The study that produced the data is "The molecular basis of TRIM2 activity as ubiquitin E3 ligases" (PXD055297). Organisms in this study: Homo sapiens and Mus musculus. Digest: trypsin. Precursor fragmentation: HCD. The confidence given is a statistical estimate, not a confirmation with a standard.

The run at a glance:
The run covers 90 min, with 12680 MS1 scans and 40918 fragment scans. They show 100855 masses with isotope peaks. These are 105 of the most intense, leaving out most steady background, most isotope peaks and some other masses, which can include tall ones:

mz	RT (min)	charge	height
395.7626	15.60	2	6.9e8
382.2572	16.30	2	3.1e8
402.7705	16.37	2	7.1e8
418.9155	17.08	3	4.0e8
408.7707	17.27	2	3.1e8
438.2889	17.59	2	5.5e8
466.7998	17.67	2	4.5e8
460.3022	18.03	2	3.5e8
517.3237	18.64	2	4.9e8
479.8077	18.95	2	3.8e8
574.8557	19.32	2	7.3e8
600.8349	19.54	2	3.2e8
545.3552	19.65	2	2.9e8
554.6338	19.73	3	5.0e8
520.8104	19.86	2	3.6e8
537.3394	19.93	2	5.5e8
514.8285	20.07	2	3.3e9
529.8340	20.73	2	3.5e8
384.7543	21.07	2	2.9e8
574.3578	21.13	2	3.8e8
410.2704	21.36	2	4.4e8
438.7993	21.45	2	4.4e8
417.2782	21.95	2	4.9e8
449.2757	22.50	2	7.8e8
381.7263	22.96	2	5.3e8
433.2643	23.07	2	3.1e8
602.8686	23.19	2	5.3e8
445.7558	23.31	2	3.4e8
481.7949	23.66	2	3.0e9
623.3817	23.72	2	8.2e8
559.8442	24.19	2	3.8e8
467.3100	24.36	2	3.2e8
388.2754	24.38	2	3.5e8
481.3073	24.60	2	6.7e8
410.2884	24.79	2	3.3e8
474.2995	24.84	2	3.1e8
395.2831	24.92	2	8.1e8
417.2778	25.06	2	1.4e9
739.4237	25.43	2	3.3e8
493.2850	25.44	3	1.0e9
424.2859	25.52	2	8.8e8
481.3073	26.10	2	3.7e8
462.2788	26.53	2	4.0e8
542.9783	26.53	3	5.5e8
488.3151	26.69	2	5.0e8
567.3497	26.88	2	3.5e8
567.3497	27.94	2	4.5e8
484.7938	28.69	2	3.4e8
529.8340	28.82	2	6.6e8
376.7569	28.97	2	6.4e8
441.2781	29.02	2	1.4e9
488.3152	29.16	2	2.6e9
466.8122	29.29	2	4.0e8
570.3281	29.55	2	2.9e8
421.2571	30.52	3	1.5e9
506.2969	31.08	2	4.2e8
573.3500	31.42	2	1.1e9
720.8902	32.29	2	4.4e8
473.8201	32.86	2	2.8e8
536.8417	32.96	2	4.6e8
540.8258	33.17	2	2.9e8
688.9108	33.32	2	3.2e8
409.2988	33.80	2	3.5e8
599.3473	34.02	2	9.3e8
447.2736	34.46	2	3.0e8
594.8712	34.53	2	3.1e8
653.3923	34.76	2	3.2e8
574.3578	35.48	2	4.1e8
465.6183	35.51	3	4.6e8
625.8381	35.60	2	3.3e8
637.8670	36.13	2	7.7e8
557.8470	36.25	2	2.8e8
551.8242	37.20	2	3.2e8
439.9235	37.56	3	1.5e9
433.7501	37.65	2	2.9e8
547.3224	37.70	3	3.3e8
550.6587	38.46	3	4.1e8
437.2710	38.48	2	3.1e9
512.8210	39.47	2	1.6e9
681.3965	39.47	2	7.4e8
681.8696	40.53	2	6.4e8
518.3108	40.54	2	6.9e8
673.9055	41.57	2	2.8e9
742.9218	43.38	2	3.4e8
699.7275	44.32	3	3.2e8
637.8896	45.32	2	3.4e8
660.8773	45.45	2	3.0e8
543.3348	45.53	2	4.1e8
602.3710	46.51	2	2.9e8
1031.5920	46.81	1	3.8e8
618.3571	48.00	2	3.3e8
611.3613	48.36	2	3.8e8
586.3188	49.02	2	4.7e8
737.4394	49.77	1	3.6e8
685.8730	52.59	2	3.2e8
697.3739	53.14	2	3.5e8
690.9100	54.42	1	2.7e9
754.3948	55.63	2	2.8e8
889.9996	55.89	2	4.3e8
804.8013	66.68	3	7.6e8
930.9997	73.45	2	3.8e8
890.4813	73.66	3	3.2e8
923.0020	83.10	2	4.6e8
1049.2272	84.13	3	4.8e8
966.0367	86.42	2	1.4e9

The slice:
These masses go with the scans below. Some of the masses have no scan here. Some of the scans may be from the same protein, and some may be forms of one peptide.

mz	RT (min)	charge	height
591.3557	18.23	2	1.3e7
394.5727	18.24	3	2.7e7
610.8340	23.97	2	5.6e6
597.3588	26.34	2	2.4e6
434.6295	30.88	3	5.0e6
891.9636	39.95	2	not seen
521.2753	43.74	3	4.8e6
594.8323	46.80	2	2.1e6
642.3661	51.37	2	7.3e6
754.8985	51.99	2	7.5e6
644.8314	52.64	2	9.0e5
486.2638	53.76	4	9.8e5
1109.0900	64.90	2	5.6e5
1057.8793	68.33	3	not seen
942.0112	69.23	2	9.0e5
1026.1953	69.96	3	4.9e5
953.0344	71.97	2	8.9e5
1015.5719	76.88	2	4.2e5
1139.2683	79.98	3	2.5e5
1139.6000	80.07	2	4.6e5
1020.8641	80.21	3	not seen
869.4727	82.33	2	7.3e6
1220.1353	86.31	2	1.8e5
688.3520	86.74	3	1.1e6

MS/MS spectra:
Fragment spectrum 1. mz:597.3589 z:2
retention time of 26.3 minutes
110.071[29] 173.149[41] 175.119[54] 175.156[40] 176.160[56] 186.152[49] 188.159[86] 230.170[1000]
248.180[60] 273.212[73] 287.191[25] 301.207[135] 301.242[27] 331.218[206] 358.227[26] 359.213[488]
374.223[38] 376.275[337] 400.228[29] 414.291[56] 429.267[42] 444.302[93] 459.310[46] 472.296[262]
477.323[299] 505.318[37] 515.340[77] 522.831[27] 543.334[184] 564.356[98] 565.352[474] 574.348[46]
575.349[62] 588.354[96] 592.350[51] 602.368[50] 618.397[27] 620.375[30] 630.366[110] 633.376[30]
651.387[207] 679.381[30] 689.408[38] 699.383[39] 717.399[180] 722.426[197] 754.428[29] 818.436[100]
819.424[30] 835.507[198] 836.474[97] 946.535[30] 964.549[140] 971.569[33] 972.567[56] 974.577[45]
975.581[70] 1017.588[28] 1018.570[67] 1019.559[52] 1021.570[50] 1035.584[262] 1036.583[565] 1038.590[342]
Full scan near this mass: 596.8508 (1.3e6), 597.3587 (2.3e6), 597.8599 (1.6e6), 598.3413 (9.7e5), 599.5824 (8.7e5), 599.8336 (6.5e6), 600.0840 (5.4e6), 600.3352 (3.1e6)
Labelled peaks: 376.28 y1 +K[TMT6plex], 477.32 y2 +T, 564.36 y3 +S, 651.39 y4 +S, 722.43 y5 +A, 835.51 y6 +L, 359.21 b1 +[TMT6plex]-E, 472.30 b2 +L, 543.33 b3 +A, 630.37 b4 +S, 717.40 b5 +S, 459.31 y2-H2O, 633.38 y4-H2O, 699.38 b5-H2O, 331.22 a1, 444.30 a2, 515.34 a3, 602.37 a4, 689.41 a5, 588.35 parent-H2O++, 230.17 cleaved tag
Likeliest peptide: [TMT6plex]-ELASSTK[TMT6plex]
Estimated confidence: 99%

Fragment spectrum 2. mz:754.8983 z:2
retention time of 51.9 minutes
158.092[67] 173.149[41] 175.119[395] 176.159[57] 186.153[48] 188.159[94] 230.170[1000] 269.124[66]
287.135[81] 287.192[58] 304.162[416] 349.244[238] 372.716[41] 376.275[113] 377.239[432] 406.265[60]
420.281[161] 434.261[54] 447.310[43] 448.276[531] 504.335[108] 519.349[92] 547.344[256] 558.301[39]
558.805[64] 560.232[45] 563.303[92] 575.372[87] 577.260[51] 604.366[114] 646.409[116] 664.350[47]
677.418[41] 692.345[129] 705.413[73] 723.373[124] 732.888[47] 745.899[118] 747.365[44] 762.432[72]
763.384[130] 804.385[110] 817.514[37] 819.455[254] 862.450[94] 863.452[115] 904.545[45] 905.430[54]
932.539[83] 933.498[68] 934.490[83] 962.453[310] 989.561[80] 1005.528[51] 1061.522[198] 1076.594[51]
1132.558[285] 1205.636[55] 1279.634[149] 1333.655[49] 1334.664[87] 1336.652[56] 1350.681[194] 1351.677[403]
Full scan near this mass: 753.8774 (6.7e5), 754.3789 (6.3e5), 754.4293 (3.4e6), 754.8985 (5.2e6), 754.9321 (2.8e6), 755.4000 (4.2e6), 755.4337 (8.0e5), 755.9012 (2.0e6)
Labelled peaks: 175.12 y1 +R, 304.16 y2 +E, 577.26 y5 +GSE, 747.37 y7 +GL, 804.39 y8 +G, 905.43 y9 +T, 962.45 y10 +G, 1061.52 y11 +V, 1132.56 y12 +A, 377.24 b1 +[TMT6plex]-F, 448.28 b2 +A, 547.34 b3 +V, 604.37 b4 +G, 705.41 b5 +T, 762.43 b6 +G, 819.46 b7 +G, 932.54 b8 +L, 989.56 b9 +G, 1076.59 b10 +S, 1205.64 b11 +E, 158.09 y1-NH3, 287.14 y2-NH3, 560.23 y5-NH3, 349.24 a1, 420.28 a2, 519.35 a3, 677.42 a5, 904.55 a8, 745.90 parent-H2O++, 230.17 cleaved tag
Likeliest peptide: [TMT6plex]-FAVGTGGLGSEER
Estimated confidence: 99%
Likely interfering peptide: [TMT6plex]-GFEEAVAAGAK[TMT6plex] (2+), giving 376.28 y1, 434.26 b2, 447.31 y2, 504.34 y3, 563.30 b3, 575.37 y4, 646.41 y5, 692.35 b4, 763.38 b5, 862.45 b6

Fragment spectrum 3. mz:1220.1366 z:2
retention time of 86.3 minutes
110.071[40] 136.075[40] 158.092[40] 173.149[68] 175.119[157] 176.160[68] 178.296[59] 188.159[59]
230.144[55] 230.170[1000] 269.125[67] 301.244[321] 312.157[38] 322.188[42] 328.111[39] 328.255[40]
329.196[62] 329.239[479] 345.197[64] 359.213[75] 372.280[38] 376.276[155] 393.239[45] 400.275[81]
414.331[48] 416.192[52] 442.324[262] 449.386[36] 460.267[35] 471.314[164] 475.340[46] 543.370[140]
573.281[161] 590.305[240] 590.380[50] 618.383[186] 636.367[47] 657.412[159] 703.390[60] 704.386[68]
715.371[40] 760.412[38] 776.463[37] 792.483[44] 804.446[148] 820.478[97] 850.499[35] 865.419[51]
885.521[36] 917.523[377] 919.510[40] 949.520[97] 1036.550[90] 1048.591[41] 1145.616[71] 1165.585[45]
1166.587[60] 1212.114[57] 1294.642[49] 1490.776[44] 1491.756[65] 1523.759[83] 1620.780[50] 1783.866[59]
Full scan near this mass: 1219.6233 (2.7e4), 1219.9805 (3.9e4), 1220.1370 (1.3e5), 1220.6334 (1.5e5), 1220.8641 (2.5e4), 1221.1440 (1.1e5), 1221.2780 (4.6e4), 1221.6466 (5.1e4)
Labelled peaks: 175.12 y1 +R, 322.19 y2 +F, 590.31 y5 +PGN, 703.39 y6 +L, 804.45 y7 +T, 917.52 y8 +L, 329.24 b1 +[TMT6plex]-V, 442.32 b2 +L, 543.37 b3 +T, 657.41 b4 +N, 820.48 b5 +Y, 949.52 b6 +E, 1036.55 b7 +S, 1165.59 b8 +E, 1294.64 b9 +E, 158.09 y1-NH3, 573.28 y5-NH3, 301.24 a1, 414.33 a2, 792.48 a5, 269.13 internal PGN, 416.19 internal PGNF, 136.08 Imm-Y, 230.17 cleaved tag, 1166.59 b8 isotope
Likeliest peptide: [TMT6plex]-VLTNYESEELDLTLPGNFR
Estimated confidence: 99%

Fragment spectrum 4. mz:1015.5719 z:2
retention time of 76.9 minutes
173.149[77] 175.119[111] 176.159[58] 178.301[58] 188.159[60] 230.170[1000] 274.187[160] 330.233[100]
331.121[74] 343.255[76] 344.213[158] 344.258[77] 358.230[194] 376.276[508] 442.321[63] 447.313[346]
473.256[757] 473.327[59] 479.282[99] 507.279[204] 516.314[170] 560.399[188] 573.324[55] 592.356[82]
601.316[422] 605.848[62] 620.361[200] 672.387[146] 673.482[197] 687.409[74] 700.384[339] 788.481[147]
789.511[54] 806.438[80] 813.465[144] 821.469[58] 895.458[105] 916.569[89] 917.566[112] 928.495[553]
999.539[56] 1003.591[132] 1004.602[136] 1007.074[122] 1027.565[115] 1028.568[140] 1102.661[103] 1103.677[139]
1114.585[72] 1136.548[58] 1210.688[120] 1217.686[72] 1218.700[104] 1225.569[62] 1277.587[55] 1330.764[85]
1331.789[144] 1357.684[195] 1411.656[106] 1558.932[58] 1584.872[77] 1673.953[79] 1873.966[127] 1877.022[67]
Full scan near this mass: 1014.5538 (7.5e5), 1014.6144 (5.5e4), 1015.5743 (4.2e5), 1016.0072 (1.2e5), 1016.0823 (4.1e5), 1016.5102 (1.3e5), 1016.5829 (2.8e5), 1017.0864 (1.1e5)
Labelled peaks: 376.28 y1 +K[TMT6plex], 447.31 y2 +A, 560.40 y3 +L, 673.48 y4 +I, 916.57 y7 +GAD, 1003.59 y8 +S, 1102.66 y9 +V, 1217.69 y10 +D, 1330.76 y11 +L, 358.23 b1 +[TMT6plex]-Q, 473.26 b2 +D, 601.32 b3 +Q, 700.38 b4 +V, 813.47 b5 +L, 928.50 b6 +D, 1027.57 b7 +V, 1114.59 b8 +S, 1357.68 b11 +GAD, 330.23 a1, 573.32 a3, 672.39 a4, 1007.07 parent-NH3++, 230.17 cleaved tag, 1004.60 y8 isotope, 1028.57 b7 isotope, 1218.70 y10 isotope
Likeliest peptide: [TMT6plex]-QDQVLDVSGADILAK[TMT6plex]
Estimated confidence: 90%

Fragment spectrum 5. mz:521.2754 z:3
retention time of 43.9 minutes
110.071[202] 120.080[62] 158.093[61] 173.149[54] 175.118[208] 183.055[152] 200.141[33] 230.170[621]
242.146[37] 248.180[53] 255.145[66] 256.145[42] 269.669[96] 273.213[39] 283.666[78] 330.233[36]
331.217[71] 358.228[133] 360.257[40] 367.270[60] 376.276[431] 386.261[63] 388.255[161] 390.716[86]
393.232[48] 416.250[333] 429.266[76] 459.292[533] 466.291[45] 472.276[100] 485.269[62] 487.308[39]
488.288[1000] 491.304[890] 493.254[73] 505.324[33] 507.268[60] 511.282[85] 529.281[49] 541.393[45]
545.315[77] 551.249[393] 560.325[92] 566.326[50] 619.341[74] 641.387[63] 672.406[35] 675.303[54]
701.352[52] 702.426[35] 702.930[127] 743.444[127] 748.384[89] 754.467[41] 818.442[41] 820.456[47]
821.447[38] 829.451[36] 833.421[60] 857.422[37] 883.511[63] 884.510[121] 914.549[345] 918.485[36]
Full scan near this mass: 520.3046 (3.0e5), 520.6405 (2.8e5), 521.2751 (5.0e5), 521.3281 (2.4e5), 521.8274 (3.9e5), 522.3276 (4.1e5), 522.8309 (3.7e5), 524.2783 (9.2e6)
Labelled peaks: 175.12 y1 +R, 393.23 y3 +FA, 507.27 y4 +N, 701.35 y6 +GH, 358.23 b1 +[TMT6plex]-Q, 472.28 b2 +N, 619.34 b3 +F, 748.38 b4 +E, 918.49 b6 +IG, 158.09 y1-NH3, 330.23 a1, 110.07 Imm-H, 120.08 Imm-F, 230.17 cleaved tag
Likeliest peptide: [TMT6plex]-QNFEIGHNFAR
Estimated confidence: 90%

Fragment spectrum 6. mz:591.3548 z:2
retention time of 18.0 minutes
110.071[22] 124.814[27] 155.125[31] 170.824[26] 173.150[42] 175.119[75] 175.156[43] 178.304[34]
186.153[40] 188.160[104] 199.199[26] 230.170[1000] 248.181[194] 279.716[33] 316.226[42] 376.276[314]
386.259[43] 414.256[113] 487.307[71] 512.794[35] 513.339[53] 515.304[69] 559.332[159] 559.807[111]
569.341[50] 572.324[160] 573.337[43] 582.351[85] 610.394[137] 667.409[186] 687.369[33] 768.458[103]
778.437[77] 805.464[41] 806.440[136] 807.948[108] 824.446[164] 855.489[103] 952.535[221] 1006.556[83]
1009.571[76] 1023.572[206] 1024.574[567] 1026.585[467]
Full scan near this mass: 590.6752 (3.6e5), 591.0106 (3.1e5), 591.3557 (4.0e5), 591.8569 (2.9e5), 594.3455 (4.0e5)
Labelled peaks: 376.28 y1 +K[TMT6plex], 513.34 y2 +H, 610.39 y3 +P, 667.41 y4 +G, 768.46 y5 +T, 855.49 y6 +S, 414.26 b2 +[TMT6plex]-PS, 515.30 b3 +T, 572.32 b4 +G, 806.44 b6 +PH, 386.26 a2, 487.31 a3, 582.35 parent-H2O++, 110.07 Imm-H, 230.17 cleaved tag
Likeliest peptide: [TMT6plex]-PSTGPHK[TMT6plex]
Estimated confidence: 99%

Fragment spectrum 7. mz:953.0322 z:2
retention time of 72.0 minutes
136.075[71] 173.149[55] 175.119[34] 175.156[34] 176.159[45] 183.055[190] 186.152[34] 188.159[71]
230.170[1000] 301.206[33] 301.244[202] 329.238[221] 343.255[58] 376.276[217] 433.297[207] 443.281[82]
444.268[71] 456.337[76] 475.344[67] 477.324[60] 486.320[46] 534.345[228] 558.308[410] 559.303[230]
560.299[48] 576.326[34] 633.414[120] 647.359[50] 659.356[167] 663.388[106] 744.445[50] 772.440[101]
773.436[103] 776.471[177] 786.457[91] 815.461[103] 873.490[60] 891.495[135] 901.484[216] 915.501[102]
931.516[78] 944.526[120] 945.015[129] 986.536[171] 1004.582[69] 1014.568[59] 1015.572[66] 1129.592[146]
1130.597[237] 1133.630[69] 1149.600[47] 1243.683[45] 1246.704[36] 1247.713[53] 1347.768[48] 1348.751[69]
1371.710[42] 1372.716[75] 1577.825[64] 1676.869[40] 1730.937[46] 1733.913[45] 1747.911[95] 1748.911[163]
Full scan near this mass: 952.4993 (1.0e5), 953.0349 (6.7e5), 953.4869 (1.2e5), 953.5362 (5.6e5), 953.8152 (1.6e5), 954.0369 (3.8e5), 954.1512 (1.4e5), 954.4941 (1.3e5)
Labelled peaks: 376.28 y1 +K[TMT6plex], 433.30 y2 +G, 534.35 y3 +T, 663.39 y4 +E, 776.47 y5 +L, 891.50 y6 +D, 1004.58 y7 +I, 1133.63 y8 +Q[Deamidated], 1246.70 y9 +I, 1347.77 y10 +T, 329.24 b1 +[TMT6plex]-V, 443.28 b2 +N, 558.31 b3 +D, 659.36 b4 +T, 772.44 b5 +I, 901.48 b6 +Q[Deamidated], 1014.57 b7 +I, 1129.59 b8 +D, 1371.71 b10 +LE, 873.49 y6-H2O, 301.24 a1, 744.45 a5, 944.53 parent-NH3++, 230.17 cleaved tag, 1015.57 b7 isotope, 1247.71 y9 isotope
Likeliest peptide: [TMT6plex]-VNDTIQ[Deamidated]IDLETGK[TMT6plex]
Estimated confidence: 99%

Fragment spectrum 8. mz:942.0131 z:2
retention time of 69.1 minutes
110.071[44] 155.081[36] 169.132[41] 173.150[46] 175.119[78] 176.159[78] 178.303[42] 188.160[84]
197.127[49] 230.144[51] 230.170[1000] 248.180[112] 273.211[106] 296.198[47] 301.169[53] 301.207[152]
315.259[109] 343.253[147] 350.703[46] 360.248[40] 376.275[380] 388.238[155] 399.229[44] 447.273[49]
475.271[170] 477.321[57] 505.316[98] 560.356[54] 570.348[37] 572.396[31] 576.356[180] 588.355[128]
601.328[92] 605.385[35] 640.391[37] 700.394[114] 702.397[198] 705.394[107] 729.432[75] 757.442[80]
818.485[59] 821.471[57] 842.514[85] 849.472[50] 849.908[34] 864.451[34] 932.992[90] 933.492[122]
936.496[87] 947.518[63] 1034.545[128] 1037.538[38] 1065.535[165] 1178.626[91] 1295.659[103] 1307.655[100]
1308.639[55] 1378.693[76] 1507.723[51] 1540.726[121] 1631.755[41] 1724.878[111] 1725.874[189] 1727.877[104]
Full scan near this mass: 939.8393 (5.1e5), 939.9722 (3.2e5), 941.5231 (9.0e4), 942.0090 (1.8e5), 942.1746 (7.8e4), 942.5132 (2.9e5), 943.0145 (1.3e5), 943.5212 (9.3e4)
Labelled peaks: 376.28 y1 +K[TMT6plex], 505.32 y2 +E, 576.36 y3 +A, 705.39 y4 +E, 818.49 y5 +I, 947.52 y6 +E, 1034.55 y7 +S, 1295.66 y9 +NF, 301.21 b1 +[TMT6plex]-A, 388.24 b2 +S, 475.27 b3 +S, 588.36 b4 +L, 702.40 b5 +N, 849.47 b6 +F, 936.50 b7 +S, 1065.54 b8 +E, 1178.63 b9 +I, 1307.66 b10 +E, 1378.69 b11 +A, 1507.72 b12 +E, 570.35 b4-H2O, 273.21 a1, 360.25 a2, 447.27 a3, 560.36 a4, 821.47 a6, 1037.54 a8, 932.99 parent-H2O++, 933.49 parent-NH3++, 230.17 cleaved tag
Likeliest peptide: [TMT6plex]-ASSLNFSEIEAEK[TMT6plex]
Estimated confidence: 99%

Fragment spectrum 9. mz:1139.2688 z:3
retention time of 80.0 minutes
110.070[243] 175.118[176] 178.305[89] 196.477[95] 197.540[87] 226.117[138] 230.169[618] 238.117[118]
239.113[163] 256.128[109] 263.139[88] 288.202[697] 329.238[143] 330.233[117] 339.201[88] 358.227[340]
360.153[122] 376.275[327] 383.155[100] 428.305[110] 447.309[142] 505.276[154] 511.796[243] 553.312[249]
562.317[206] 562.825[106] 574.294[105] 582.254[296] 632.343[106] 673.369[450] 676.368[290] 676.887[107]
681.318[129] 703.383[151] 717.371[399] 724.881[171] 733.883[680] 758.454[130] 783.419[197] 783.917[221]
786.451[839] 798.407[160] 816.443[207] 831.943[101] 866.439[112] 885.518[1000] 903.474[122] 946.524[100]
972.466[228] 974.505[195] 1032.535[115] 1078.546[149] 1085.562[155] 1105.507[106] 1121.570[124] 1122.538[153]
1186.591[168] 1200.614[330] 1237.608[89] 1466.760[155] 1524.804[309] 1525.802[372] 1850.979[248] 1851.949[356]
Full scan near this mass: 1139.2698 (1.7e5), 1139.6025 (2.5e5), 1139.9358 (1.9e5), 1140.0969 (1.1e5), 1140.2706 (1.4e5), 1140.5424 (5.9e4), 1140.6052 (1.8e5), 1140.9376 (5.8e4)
Labelled peaks: 175.12 y1 +R, 288.20 y2 +I, 798.41 y7, 972.47 y9 +SS, 1085.56 y10 +L, 1186.59 y11 +T, 1524.80 y14 +PQL, 505.28 b3 +[TMT6plex]-TSS, 673.37 b5 +PA, 786.45 b6 +L, 885.52 b7 +V, 511.80 b8++ +H, 562.32 b9++ +T, 676.37 b11++ +LD, 1466.76 b12 +D, 733.88 b12++, 783.42 b13++ +V, 831.94 b14++ +P, 553.31 b9-H2O++, 724.88 b12-H2O++, 758.45 a6, 226.12 internal PQ, 238.12 internal SPA-H2O, 239.11 internal HT, 256.13 internal SPA, 339.20 internal PQL, 110.07 Imm-H, 230.17 cleaved tag, 783.92 b13++ isotope, 1525.80 y14 isotope
Likeliest peptide: [TMT6plex]-TSSPALVHTLDDVPSAAPQLTLSSPNPSDIR
Estimated confidence: 99%

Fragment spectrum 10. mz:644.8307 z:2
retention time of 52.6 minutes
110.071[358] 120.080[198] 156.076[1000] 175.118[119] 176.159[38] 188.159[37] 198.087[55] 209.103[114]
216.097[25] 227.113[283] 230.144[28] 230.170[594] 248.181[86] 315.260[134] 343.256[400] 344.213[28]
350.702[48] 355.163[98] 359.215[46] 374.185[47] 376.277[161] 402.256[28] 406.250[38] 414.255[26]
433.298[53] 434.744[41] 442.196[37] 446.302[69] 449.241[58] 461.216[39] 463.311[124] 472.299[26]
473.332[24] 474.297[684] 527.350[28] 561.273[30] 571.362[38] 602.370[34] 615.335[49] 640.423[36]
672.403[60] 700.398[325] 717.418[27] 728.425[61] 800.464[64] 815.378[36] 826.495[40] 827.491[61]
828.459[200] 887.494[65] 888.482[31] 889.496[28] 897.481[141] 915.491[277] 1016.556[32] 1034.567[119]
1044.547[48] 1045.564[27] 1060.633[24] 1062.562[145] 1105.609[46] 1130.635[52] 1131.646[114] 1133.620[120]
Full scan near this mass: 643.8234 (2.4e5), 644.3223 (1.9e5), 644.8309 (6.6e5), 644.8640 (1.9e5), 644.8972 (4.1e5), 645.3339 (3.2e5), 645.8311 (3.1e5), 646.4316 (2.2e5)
Labelled peaks: 156.08 y1 +H, 227.11 y2 +A, 374.19 y3 +F, 461.22 y4 +S, 815.38 y7 +PEQ, 343.26 b1 +[TMT6plex]-L, 474.30 b2 +M, 571.36 b3 +P, 700.40 b4 +E, 828.46 b5 +Q, 915.49 b6 +S, 1062.56 b7 +F, 209.10 y2-H2O, 897.48 b6-H2O, 1044.55 b7-H2O, 315.26 a1, 446.30 a2, 672.40 a4, 800.46 a5, 887.49 a6, 1034.57 a7, 198.09 internal QS-H2O, 216.10 internal QS, 355.16 internal PEQ, 442.20 internal PEQS, 110.07 Imm-H, 120.08 Imm-F, 230.17 cleaved tag
Likeliest peptide: [TMT6plex]-LMPEQSFAH
Estimated confidence: 99%

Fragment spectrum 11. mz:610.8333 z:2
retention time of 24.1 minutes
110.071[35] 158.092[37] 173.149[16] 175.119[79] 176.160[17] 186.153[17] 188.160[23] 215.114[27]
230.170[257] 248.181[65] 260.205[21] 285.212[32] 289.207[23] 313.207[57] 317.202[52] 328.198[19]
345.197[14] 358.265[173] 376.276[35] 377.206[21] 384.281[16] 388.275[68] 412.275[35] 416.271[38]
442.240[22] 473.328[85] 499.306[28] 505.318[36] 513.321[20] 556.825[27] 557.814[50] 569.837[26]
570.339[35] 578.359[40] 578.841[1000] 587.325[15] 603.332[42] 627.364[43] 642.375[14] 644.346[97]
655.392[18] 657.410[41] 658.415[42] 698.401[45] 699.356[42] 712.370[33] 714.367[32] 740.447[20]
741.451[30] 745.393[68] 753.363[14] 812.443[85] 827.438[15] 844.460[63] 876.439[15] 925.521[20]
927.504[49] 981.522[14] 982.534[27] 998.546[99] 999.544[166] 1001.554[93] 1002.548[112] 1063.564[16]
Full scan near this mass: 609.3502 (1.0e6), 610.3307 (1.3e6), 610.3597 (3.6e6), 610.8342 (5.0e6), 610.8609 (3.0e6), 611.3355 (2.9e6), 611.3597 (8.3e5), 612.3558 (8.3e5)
Labelled peaks: 175.12 y1 +R, 587.33 y6, 644.35 y7 +G, 745.39 y8 +T, 844.46 y9 +V, 377.21 b1 +[TMT6plex]-M[Oxidation], 876.44 b7, 158.09 y1-NH3, 215.11 y2-NH3, 328.20 y3-NH3, 442.24 y4-NH3, 827.44 y9-NH3, 412.28 b2-CH4SO, 513.32 b3-CH4SO, 570.34 b4-CH4SO, 627.36 b5-CH4SO, 698.40 b6-CH4SO, 812.44 b7-CH4SO, 230.17 cleaved tag
Likeliest peptide: [TMT6plex]-M[Oxidation]VTGGANLGR
Estimated confidence: 90%

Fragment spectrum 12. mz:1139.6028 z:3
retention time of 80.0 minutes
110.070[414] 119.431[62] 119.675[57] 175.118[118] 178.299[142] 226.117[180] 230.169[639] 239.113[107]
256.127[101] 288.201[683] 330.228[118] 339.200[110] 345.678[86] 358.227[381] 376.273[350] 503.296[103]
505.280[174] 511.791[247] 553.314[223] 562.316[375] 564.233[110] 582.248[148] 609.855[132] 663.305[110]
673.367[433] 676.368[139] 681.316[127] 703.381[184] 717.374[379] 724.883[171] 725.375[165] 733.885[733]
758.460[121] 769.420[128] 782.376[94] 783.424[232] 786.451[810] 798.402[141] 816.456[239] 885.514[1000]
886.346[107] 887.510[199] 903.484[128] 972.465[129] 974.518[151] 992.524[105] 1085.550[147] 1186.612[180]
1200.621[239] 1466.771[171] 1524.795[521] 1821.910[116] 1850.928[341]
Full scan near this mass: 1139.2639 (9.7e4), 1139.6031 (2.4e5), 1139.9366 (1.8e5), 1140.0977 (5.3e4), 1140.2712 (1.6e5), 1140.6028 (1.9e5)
Labelled peaks: 175.12 y1 +R, 288.20 y2 +I, 798.40 y7, 972.47 y9 +SS, 1085.55 y10 +L, 1186.61 y11 +T, 1524.80 y14 +PQL, 1850.93 y18, 505.28 b3 +[TMT6plex]-TSS, 673.37 b5 +PA, 786.45 b6 +L, 885.51 b7 +V, 511.79 b8++ +H, 562.32 b9++ +T, 676.37 b11++ +LD, 1466.77 b12 +D, 733.89 b12++, 783.42 b13++ +V, 553.31 b9-H2O++, 609.86 b10-H2O++, 724.88 b12-H2O++, 758.46 a6, 226.12 internal PQ, 239.11 internal HT, 256.13 internal SPA, 339.20 internal PQL, 110.07 Imm-H, 230.17 cleaved tag
Likeliest peptide: [TMT6plex]-TSSPALVHTLDDVPSAAPQLTLSSPNPSDIR via the M+1 peak
Estimated confidence: 99%

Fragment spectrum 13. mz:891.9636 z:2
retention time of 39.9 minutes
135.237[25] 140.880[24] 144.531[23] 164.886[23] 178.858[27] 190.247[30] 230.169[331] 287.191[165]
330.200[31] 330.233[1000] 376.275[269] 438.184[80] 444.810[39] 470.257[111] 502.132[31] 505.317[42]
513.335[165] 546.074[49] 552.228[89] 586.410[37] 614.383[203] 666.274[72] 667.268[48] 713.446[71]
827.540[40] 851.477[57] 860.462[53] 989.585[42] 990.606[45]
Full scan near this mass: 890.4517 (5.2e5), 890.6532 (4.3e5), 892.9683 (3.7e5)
Labelled peaks: 376.28 y1 +K[TMT6plex], 513.34 y2 +H, 614.38 y3 +T, 713.45 y4 +V, 989.59 y6 +YL, 287.19 b1 +[TMT6plex]-G, 438.18 b2 +C[Trioxidation], 552.23 b3 +N, 666.27 b4 +N, 230.17 cleaved tag
Likeliest peptide: [TMT6plex]-GC[Trioxidation]NNQYLVTHK[TMT6plex]
Estimated confidence: 90%

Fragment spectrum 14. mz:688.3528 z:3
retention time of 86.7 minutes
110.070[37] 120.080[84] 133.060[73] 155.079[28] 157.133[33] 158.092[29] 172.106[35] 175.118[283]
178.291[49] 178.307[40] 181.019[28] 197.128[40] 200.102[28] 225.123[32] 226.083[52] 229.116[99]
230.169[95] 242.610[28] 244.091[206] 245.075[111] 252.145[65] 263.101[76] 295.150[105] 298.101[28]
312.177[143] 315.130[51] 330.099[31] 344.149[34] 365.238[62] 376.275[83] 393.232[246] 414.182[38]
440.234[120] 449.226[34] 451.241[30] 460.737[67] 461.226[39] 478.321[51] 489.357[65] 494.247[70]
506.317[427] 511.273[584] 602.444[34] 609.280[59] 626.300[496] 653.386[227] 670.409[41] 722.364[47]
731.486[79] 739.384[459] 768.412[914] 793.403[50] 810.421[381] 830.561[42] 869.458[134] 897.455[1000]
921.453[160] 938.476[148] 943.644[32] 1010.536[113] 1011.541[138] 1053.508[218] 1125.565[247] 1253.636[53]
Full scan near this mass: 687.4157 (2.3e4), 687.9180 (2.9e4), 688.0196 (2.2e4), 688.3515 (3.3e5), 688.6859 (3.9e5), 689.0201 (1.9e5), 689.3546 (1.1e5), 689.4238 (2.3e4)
Labelled peaks: 175.12 y1 +R, 312.18 y2 +H, 440.23 y3 +Q, 511.27 y4 +A, 626.30 y5 +D, 739.38 y6 +L, 810.42 y7 +A, 938.48 y8 +Q, 1053.51 y9 +D, 393.23 b1 +[TMT6plex]-Y, 506.32 b2 +L, 653.39 b3 +F, 768.41 b4 +D, 897.46 b5 +E, 1010.54 b6 +I, 1125.57 b7 +D, 158.09 y1-NH3, 295.15 y2-NH3, 494.25 y4-NH3, 722.36 y6-NH3, 921.45 y8-NH3, 460.74 y8-H2O++, 461.23 y8-NH3++, 365.24 a1, 478.32 a2, 869.46 a5, 172.11 internal QA-CO, 200.10 internal QA, 229.12 internal ID, 244.09 internal DQ, 245.08 internal DE, 263.10 internal FD, 315.13 internal DQA, 110.07 Imm-H, 120.08 Imm-F, 230.17 cleaved tag, 1011.54 b6 isotope
Likeliest peptide: [TMT6plex]-YLFDEIDQALDAQHR
Estimated confidence: 99%

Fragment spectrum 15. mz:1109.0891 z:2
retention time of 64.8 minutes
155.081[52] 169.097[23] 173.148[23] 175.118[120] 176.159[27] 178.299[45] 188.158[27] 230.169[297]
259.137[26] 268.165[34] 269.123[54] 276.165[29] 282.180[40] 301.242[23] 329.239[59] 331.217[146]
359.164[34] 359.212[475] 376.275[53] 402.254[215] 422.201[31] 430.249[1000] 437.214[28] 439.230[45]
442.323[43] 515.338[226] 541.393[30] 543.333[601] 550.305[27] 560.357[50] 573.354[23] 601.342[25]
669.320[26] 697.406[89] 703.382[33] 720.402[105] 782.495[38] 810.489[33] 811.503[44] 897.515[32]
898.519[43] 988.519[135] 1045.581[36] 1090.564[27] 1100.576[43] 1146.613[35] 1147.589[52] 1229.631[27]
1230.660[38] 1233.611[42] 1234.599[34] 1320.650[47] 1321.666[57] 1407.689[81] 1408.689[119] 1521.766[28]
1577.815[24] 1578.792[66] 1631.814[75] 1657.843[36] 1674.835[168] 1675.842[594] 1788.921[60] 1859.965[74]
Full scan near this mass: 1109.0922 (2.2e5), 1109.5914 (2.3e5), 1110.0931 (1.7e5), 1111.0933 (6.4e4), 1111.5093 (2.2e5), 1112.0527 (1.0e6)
Labelled peaks: 175.12 y1 +R, 276.17 y2 +T, 439.23 y3 +Y, 720.40 y6 +PAL, 988.52 y9 +PGN, 1233.61 y12 +SGT, 1320.65 y13 +S, 1407.69 y14 +S, 1674.84 y17 +PGL, 359.21 b1 +[TMT6plex]-E, 430.25 b2 +A, 543.33 b3 +L, 697.41 b5 +PG, 810.49 b6 +L, 897.52 b7 +S, 259.14 y2-NH3, 422.20 y3-NH3, 703.38 y6-NH3, 331.22 a1, 402.25 a2, 515.34 a3, 782.50 a6, 1100.58 parent-NH3++, 155.08 internal PG, 169.10 internal PA, 268.17 internal LPG, 269.12 internal PGN, 282.18 internal ALP, 437.21 internal PGNPA, 230.17 cleaved tag, 1408.69 y14 isotope
Likeliest peptide: [TMT6plex]-EALPGLSSSGTPGNPALYTR
Estimated confidence: 99%

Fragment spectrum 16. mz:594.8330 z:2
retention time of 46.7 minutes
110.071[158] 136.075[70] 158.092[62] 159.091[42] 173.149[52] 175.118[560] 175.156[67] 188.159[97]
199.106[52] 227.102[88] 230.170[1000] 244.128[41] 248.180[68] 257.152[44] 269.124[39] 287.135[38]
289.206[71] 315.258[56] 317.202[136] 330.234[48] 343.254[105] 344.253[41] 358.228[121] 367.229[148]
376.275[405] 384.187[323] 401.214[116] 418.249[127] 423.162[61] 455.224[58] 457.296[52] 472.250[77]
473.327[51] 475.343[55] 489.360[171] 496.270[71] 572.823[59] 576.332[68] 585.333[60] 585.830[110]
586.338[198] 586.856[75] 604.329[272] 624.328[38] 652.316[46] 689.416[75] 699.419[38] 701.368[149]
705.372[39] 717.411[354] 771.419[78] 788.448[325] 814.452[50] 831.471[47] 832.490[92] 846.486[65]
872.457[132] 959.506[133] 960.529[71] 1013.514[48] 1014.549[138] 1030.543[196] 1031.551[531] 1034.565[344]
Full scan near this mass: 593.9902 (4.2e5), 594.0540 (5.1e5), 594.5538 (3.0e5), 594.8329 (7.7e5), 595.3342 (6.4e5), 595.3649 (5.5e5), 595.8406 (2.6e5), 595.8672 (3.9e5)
Labelled peaks: 175.12 y1 +R, 401.21 y3 +PE, 472.25 y4 +A, 585.33 y5 +L, 771.42 y6 +W, 872.46 y7 +T, 317.20 b1 +[TMT6plex]-S, 418.25 b2 +T, 604.33 b3 +W, 717.41 b4 +L, 788.45 b5 +A, 1014.55 b7 +PE, 158.09 y1-NH3, 287.14 y2-NH3, 384.19 y3-NH3, 455.22 y4-NH3, 289.21 a1, 576.33 a3, 689.42 a4, 585.83 parent-H2O++, 159.09 Imm-W, 230.17 cleaved tag
Likeliest peptide: [TMT6plex]-STWLAPER
Estimated confidence: 99%

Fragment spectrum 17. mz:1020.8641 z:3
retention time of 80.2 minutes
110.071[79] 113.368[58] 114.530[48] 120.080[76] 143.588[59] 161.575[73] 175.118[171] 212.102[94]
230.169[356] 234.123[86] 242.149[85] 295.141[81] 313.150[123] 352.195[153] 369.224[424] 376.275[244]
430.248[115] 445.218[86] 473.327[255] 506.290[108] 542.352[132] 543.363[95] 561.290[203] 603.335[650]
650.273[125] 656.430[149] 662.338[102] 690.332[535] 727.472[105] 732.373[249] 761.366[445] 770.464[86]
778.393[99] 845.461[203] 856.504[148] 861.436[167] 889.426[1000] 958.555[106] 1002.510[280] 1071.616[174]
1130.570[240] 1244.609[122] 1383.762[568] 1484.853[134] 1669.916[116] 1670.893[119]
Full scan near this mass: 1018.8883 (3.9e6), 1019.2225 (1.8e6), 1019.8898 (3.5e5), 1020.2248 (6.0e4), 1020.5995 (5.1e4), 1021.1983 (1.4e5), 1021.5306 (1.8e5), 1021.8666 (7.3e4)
Labelled peaks: 175.12 y1 +R, 369.22 y3 +PP, 603.34 y5 +PH, 732.37 y6 +E, 845.46 y7 +I, 958.56 y8 +L, 1071.62 y9 +L, 1383.76 y12 +PSQ, 1669.92 y15 +GQT, 430.25 b2 +[TMT6plex]-EA, 561.29 b3 +M, 690.33 b4 +E, 761.37 b5 +A, 889.43 b6 +Q, 1002.51 b7 +I, 1130.57 b8 +Q, 1244.61 b9 +N, 352.20 y3-NH3, 662.34 a4, 861.44 a6, 242.15 internal QI, 295.14 internal PSQ-H2O, 313.15 internal PSQ, 110.07 Imm-H, 120.08 Imm-F, 230.17 cleaved tag
Likeliest peptide: [TMT6plex]-EAMEAQIQNFGQTPSQLLIEPHPPR
Estimated confidence: 99%

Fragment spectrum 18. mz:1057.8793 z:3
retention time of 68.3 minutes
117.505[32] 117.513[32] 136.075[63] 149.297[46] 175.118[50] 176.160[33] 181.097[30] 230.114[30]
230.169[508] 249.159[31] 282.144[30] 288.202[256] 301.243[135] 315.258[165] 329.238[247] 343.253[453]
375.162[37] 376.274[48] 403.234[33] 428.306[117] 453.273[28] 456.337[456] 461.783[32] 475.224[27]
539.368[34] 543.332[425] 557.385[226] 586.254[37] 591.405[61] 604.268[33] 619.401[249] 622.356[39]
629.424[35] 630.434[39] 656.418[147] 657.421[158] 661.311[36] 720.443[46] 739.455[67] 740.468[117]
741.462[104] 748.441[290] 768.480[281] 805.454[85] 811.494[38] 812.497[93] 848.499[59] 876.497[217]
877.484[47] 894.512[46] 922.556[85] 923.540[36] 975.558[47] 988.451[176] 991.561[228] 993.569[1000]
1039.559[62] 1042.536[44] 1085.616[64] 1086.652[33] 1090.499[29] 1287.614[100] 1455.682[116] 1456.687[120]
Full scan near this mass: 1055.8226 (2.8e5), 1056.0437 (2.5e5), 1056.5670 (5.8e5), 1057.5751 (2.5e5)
Labelled peaks: 175.12 y1 +R, 288.20 y2 +L, 403.23 y3 +D, 661.31 y5 +EE, 988.45 y8 +PTE, 1287.61 y11 +PTT, 1455.68 y13 +PA, 343.25 b1 +[TMT6plex]-L, 456.34 b2 +L, 557.39 b3 +T, 768.48 b5 +PN, 922.56 b7 +PG, 1085.62 b8 +Y, 539.37 b3-H2O, 848.50 b6-NH3, 315.26 a1, 604.27 internal PGYGTQ, 136.08 Imm-Y, 230.17 cleaved tag, 1456.69 y13 isotope
Likeliest peptide: [TMT6plex]-LLTPNPGYGTQVGTSPAPTTPTEEEDLR via the M+1 peak
Estimated confidence: 90%

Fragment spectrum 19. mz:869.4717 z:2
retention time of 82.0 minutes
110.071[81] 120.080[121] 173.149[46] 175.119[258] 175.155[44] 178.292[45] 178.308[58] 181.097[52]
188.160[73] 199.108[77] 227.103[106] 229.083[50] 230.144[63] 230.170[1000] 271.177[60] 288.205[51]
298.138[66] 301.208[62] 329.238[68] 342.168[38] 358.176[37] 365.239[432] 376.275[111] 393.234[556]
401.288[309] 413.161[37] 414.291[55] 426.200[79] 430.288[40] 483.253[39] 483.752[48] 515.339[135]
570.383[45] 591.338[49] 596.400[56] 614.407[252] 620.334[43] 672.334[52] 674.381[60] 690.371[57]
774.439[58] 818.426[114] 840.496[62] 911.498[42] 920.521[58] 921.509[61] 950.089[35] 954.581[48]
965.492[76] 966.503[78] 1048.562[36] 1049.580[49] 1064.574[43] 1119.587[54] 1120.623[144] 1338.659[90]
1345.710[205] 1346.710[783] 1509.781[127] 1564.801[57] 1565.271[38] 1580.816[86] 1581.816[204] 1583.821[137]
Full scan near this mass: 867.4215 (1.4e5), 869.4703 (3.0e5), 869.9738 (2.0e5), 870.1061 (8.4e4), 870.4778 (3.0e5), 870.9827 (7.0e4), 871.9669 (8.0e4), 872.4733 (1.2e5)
Labelled peaks: 175.12 y1 +R, 288.21 y2 +L, 401.29 y3 +I, 674.38 y6 +ASD, 920.52 y8 +FV, 1345.71 y12, 393.23 b1 +[TMT6plex]-Y, 690.37 b4 +PEA, 818.43 b5 +Q, 965.49 b6 +F, 1064.57 b7 +V, 271.18 y2-NH3, 365.24 a1, 591.34 a3, 298.14 internal PEA, 426.20 internal PEAQ, 672.33 internal PEAQFV, 120.08 Imm-F, 230.17 cleaved tag, 966.50 b6 isotope
Likeliest peptide: [TMT6plex]-YPEAQFVASDILR
Estimated confidence: 99%

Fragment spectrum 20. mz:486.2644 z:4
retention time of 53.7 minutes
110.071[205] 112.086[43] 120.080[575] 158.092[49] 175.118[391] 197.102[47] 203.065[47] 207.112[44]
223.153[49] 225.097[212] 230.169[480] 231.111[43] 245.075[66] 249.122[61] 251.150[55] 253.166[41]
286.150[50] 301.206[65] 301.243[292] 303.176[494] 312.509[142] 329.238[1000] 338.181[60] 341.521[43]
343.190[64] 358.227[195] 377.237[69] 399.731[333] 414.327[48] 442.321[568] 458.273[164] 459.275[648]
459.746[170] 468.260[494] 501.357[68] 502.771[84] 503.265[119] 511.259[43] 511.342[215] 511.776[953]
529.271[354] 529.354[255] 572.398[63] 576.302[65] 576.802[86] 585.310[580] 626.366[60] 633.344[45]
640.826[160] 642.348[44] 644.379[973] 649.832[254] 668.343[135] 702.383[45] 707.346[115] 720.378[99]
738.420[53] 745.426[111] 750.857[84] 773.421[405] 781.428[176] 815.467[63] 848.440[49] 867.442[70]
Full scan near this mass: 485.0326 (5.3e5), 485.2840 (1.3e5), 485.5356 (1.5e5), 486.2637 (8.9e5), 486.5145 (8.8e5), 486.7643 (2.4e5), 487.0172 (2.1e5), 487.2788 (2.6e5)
Labelled peaks: 175.12 y1 +R, 303.18 y2 +Q, 529.27 y4 +PE, 343.19 y5++ +R, 399.73 y6++ +L, 468.26 y7++ +H, 312.51 y7+++, 511.78 y8++ +S, 341.52 y8+++, 585.31 y9++ +F, 649.83 y10++ +E, 707.35 y11++ +D, 750.86 y12++ +S, 329.24 b1 +[TMT6plex]-V, 442.32 b2 +L, 529.35 b3 +S, 644.38 b4 +D, 773.42 b5 +E, 158.09 y1-NH3, 286.15 y2-NH3, 511.26 y4-H2O, 668.34 y5-NH3, 781.43 y6-NH3, 459.75 y7-NH3++, 502.77 y8-H2O++, 503.27 y8-NH3++, 576.30 y9-H2O++, 576.80 y9-NH3++, 640.83 y10-H2O++, 511.34 b3-H2O, 626.37 b4-H2O, 301.24 a1, 414.33 a2, 501.36 a3, 745.43 a5, 197.10 internal SH-CO, 203.07 internal SD, 223.15 internal HL-CO, 225.10 internal SH, 245.08 internal DE, 251.15 internal HL, 338.18 internal SHL, 110.07 Imm-H, 112.09 Imm-R-NH3, 120.08 Imm-F, 230.17 cleaved tag
Likeliest peptide: [TMT6plex]-VLSDEFSHLRPEQR
Estimated confidence: 99%

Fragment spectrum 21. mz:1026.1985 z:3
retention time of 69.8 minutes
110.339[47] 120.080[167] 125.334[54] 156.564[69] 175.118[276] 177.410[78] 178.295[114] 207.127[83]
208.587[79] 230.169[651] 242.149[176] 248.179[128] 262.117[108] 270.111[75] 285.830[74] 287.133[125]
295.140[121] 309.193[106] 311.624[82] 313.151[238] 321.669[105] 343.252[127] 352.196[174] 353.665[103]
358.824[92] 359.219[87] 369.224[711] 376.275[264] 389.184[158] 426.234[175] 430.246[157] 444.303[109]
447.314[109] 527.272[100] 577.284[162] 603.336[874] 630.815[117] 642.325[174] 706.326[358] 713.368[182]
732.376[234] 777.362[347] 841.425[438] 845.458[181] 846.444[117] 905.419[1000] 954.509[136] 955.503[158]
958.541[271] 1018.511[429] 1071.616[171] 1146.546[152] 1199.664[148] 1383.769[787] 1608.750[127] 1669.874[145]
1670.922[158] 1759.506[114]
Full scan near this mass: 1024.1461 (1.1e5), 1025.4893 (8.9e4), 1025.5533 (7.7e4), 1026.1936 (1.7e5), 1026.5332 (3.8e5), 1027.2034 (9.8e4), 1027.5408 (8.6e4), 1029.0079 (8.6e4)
Compared with scan 17, this peptide measures about 16.00 Da heavier. Shared peaks include scan 17's y1, y3, y5, y6, y7, y8, y9 and y12. Shifted by that mass: that scan's b3 to 577.28, b4 to 706.33, b5 to 777.36, b6 to 905.42, b7 to 1018.51.
Labelled peaks: 175.12 y1 +R, 369.22 y3 +PP, 603.34 y5 +PH, 732.38 y6 +E, 845.46 y7 +I, 958.54 y8 +L, 1071.62 y9 +L, 1383.77 y12 +PSQ, 1669.87 y15 +GQT, 430.25 b2 +[TMT6plex]-EA, 577.28 b3 +M[Oxidation], 706.33 b4 +E, 777.36 b5 +A, 905.42 b6 +Q, 1018.51 b7 +I, 1146.55 b8 +Q, 352.20 y3-NH3, 642.33 b4-CH4SO, 713.37 b5-CH4SO, 841.43 b6-CH4SO, 954.51 b7-CH4SO, 242.15 internal QI, 262.12 internal NF, 287.13 internal GQT, 295.14 internal PSQ-H2O, 313.15 internal PSQ, 426.23 internal PSQL, 120.08 Imm-F, 230.17 cleaved tag
Likeliest peptide: [TMT6plex]-EAM[Oxidation]EAQIQNFGQTPSQLLIEPHPPR
Estimated confidence: 99%

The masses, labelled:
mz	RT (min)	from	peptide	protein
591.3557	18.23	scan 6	[TMT6plex]-PSTGPHK[TMT6plex]	Rps4x (or a close relative)
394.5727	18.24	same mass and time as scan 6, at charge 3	[TMT6plex]-PSTGPHK[TMT6plex]	Rps4x (or a close relative)
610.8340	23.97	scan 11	[TMT6plex]-M[Oxidation]VTGGANLGR	Rps4x
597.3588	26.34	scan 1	[TMT6plex]-ELASSTK[TMT6plex]	Nbea
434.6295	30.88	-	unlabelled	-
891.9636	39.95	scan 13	[TMT6plex]-GC[Trioxidation]NNQYLVTHK[TMT6plex]	B3galt6
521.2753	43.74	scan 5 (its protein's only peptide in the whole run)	[TMT6plex]-QNFEIGHNFAR	Dock6 (rests on one peptide)
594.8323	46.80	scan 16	[TMT6plex]-STWLAPER	B3galt6
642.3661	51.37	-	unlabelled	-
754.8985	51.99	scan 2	[TMT6plex]-FAVGTGGLGSEER	B3galt6
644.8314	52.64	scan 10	[TMT6plex]-LMPEQSFAH	Nbea
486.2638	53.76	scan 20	[TMT6plex]-VLSDEFSHLRPEQR	Smc3
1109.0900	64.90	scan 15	[TMT6plex]-EALPGLSSSGTPGNPALYTR	Igdcc4
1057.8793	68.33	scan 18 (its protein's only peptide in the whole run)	[TMT6plex]-LLTPNPGYGTQVGTSPAPTTPTEEEDLR via the M+1 peak	Mcoln1 (rests on one peptide)
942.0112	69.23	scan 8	[TMT6plex]-ASSLNFSEIEAEK[TMT6plex]	Nbea
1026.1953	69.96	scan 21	[TMT6plex]-EAM[Oxidation]EAQIQNFGQTPSQLLIEPHPPR	Nbea
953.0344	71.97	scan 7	[TMT6plex]-VNDTIQ[Deamidated]IDLETGK[TMT6plex]	Rps4x
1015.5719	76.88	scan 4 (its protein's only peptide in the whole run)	[TMT6plex]-QDQVLDVSGADILAK[TMT6plex]	Abhd6 (rests on one peptide)
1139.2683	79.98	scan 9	[TMT6plex]-TSSPALVHTLDDVPSAAPQLTLSSPNPSDIR	Igdcc4
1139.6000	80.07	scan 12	[TMT6plex]-TSSPALVHTLDDVPSAAPQLTLSSPNPSDIR via the M+1 peak	Igdcc4
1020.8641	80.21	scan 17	[TMT6plex]-EAMEAQIQNFGQTPSQLLIEPHPPR	Nbea
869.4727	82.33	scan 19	[TMT6plex]-YPEAQFVASDILR	Dnajc7
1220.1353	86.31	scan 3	[TMT6plex]-VLTNYESEELDLTLPGNFR	Nbea
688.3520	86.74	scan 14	[TMT6plex]-YLFDEIDQALDAQHR	Smc3

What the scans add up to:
- Scans 1, 3, 8, 10, 17 and 21: 5 peptides of Neurobeachin (Nbea, Q9EPN1). These scans cover residues 1214-1220, 1438-1450, 1620-1628, 2313-2331 and 2529-2553 of its 2936 residues.
- Scans 2, 13 and 16: 3 peptides of Beta-1,3-galactosyltransferase 6 (B3galt6, Q91Z92). These scans cover residues 72-79, 90-102 and 266-276 of its 325 residues.
- Scans 6, 7 and 11: 3 peptides of Small ribosomal subunit protein eS4 (Rps4x, P62702). These scans cover residues 31-37, 156-168 and 182-191 of its 263 residues. 1 of the peptides could also come from a close relative.
- Scans 9, 12 and 15: 2 peptides of Immunoglobulin superfamily DCC subclass member 4 (Igdcc4, Q9EQS9). These scans cover residues 513-543 and 984-1003 of its 1252 residues.
- Scans 14 and 20: 2 peptides of Structural maintenance of chromosomes protein 3 (Smc3, Q9CW03). These scans cover residues 48-61 and 1140-1154 of its 1217 residues.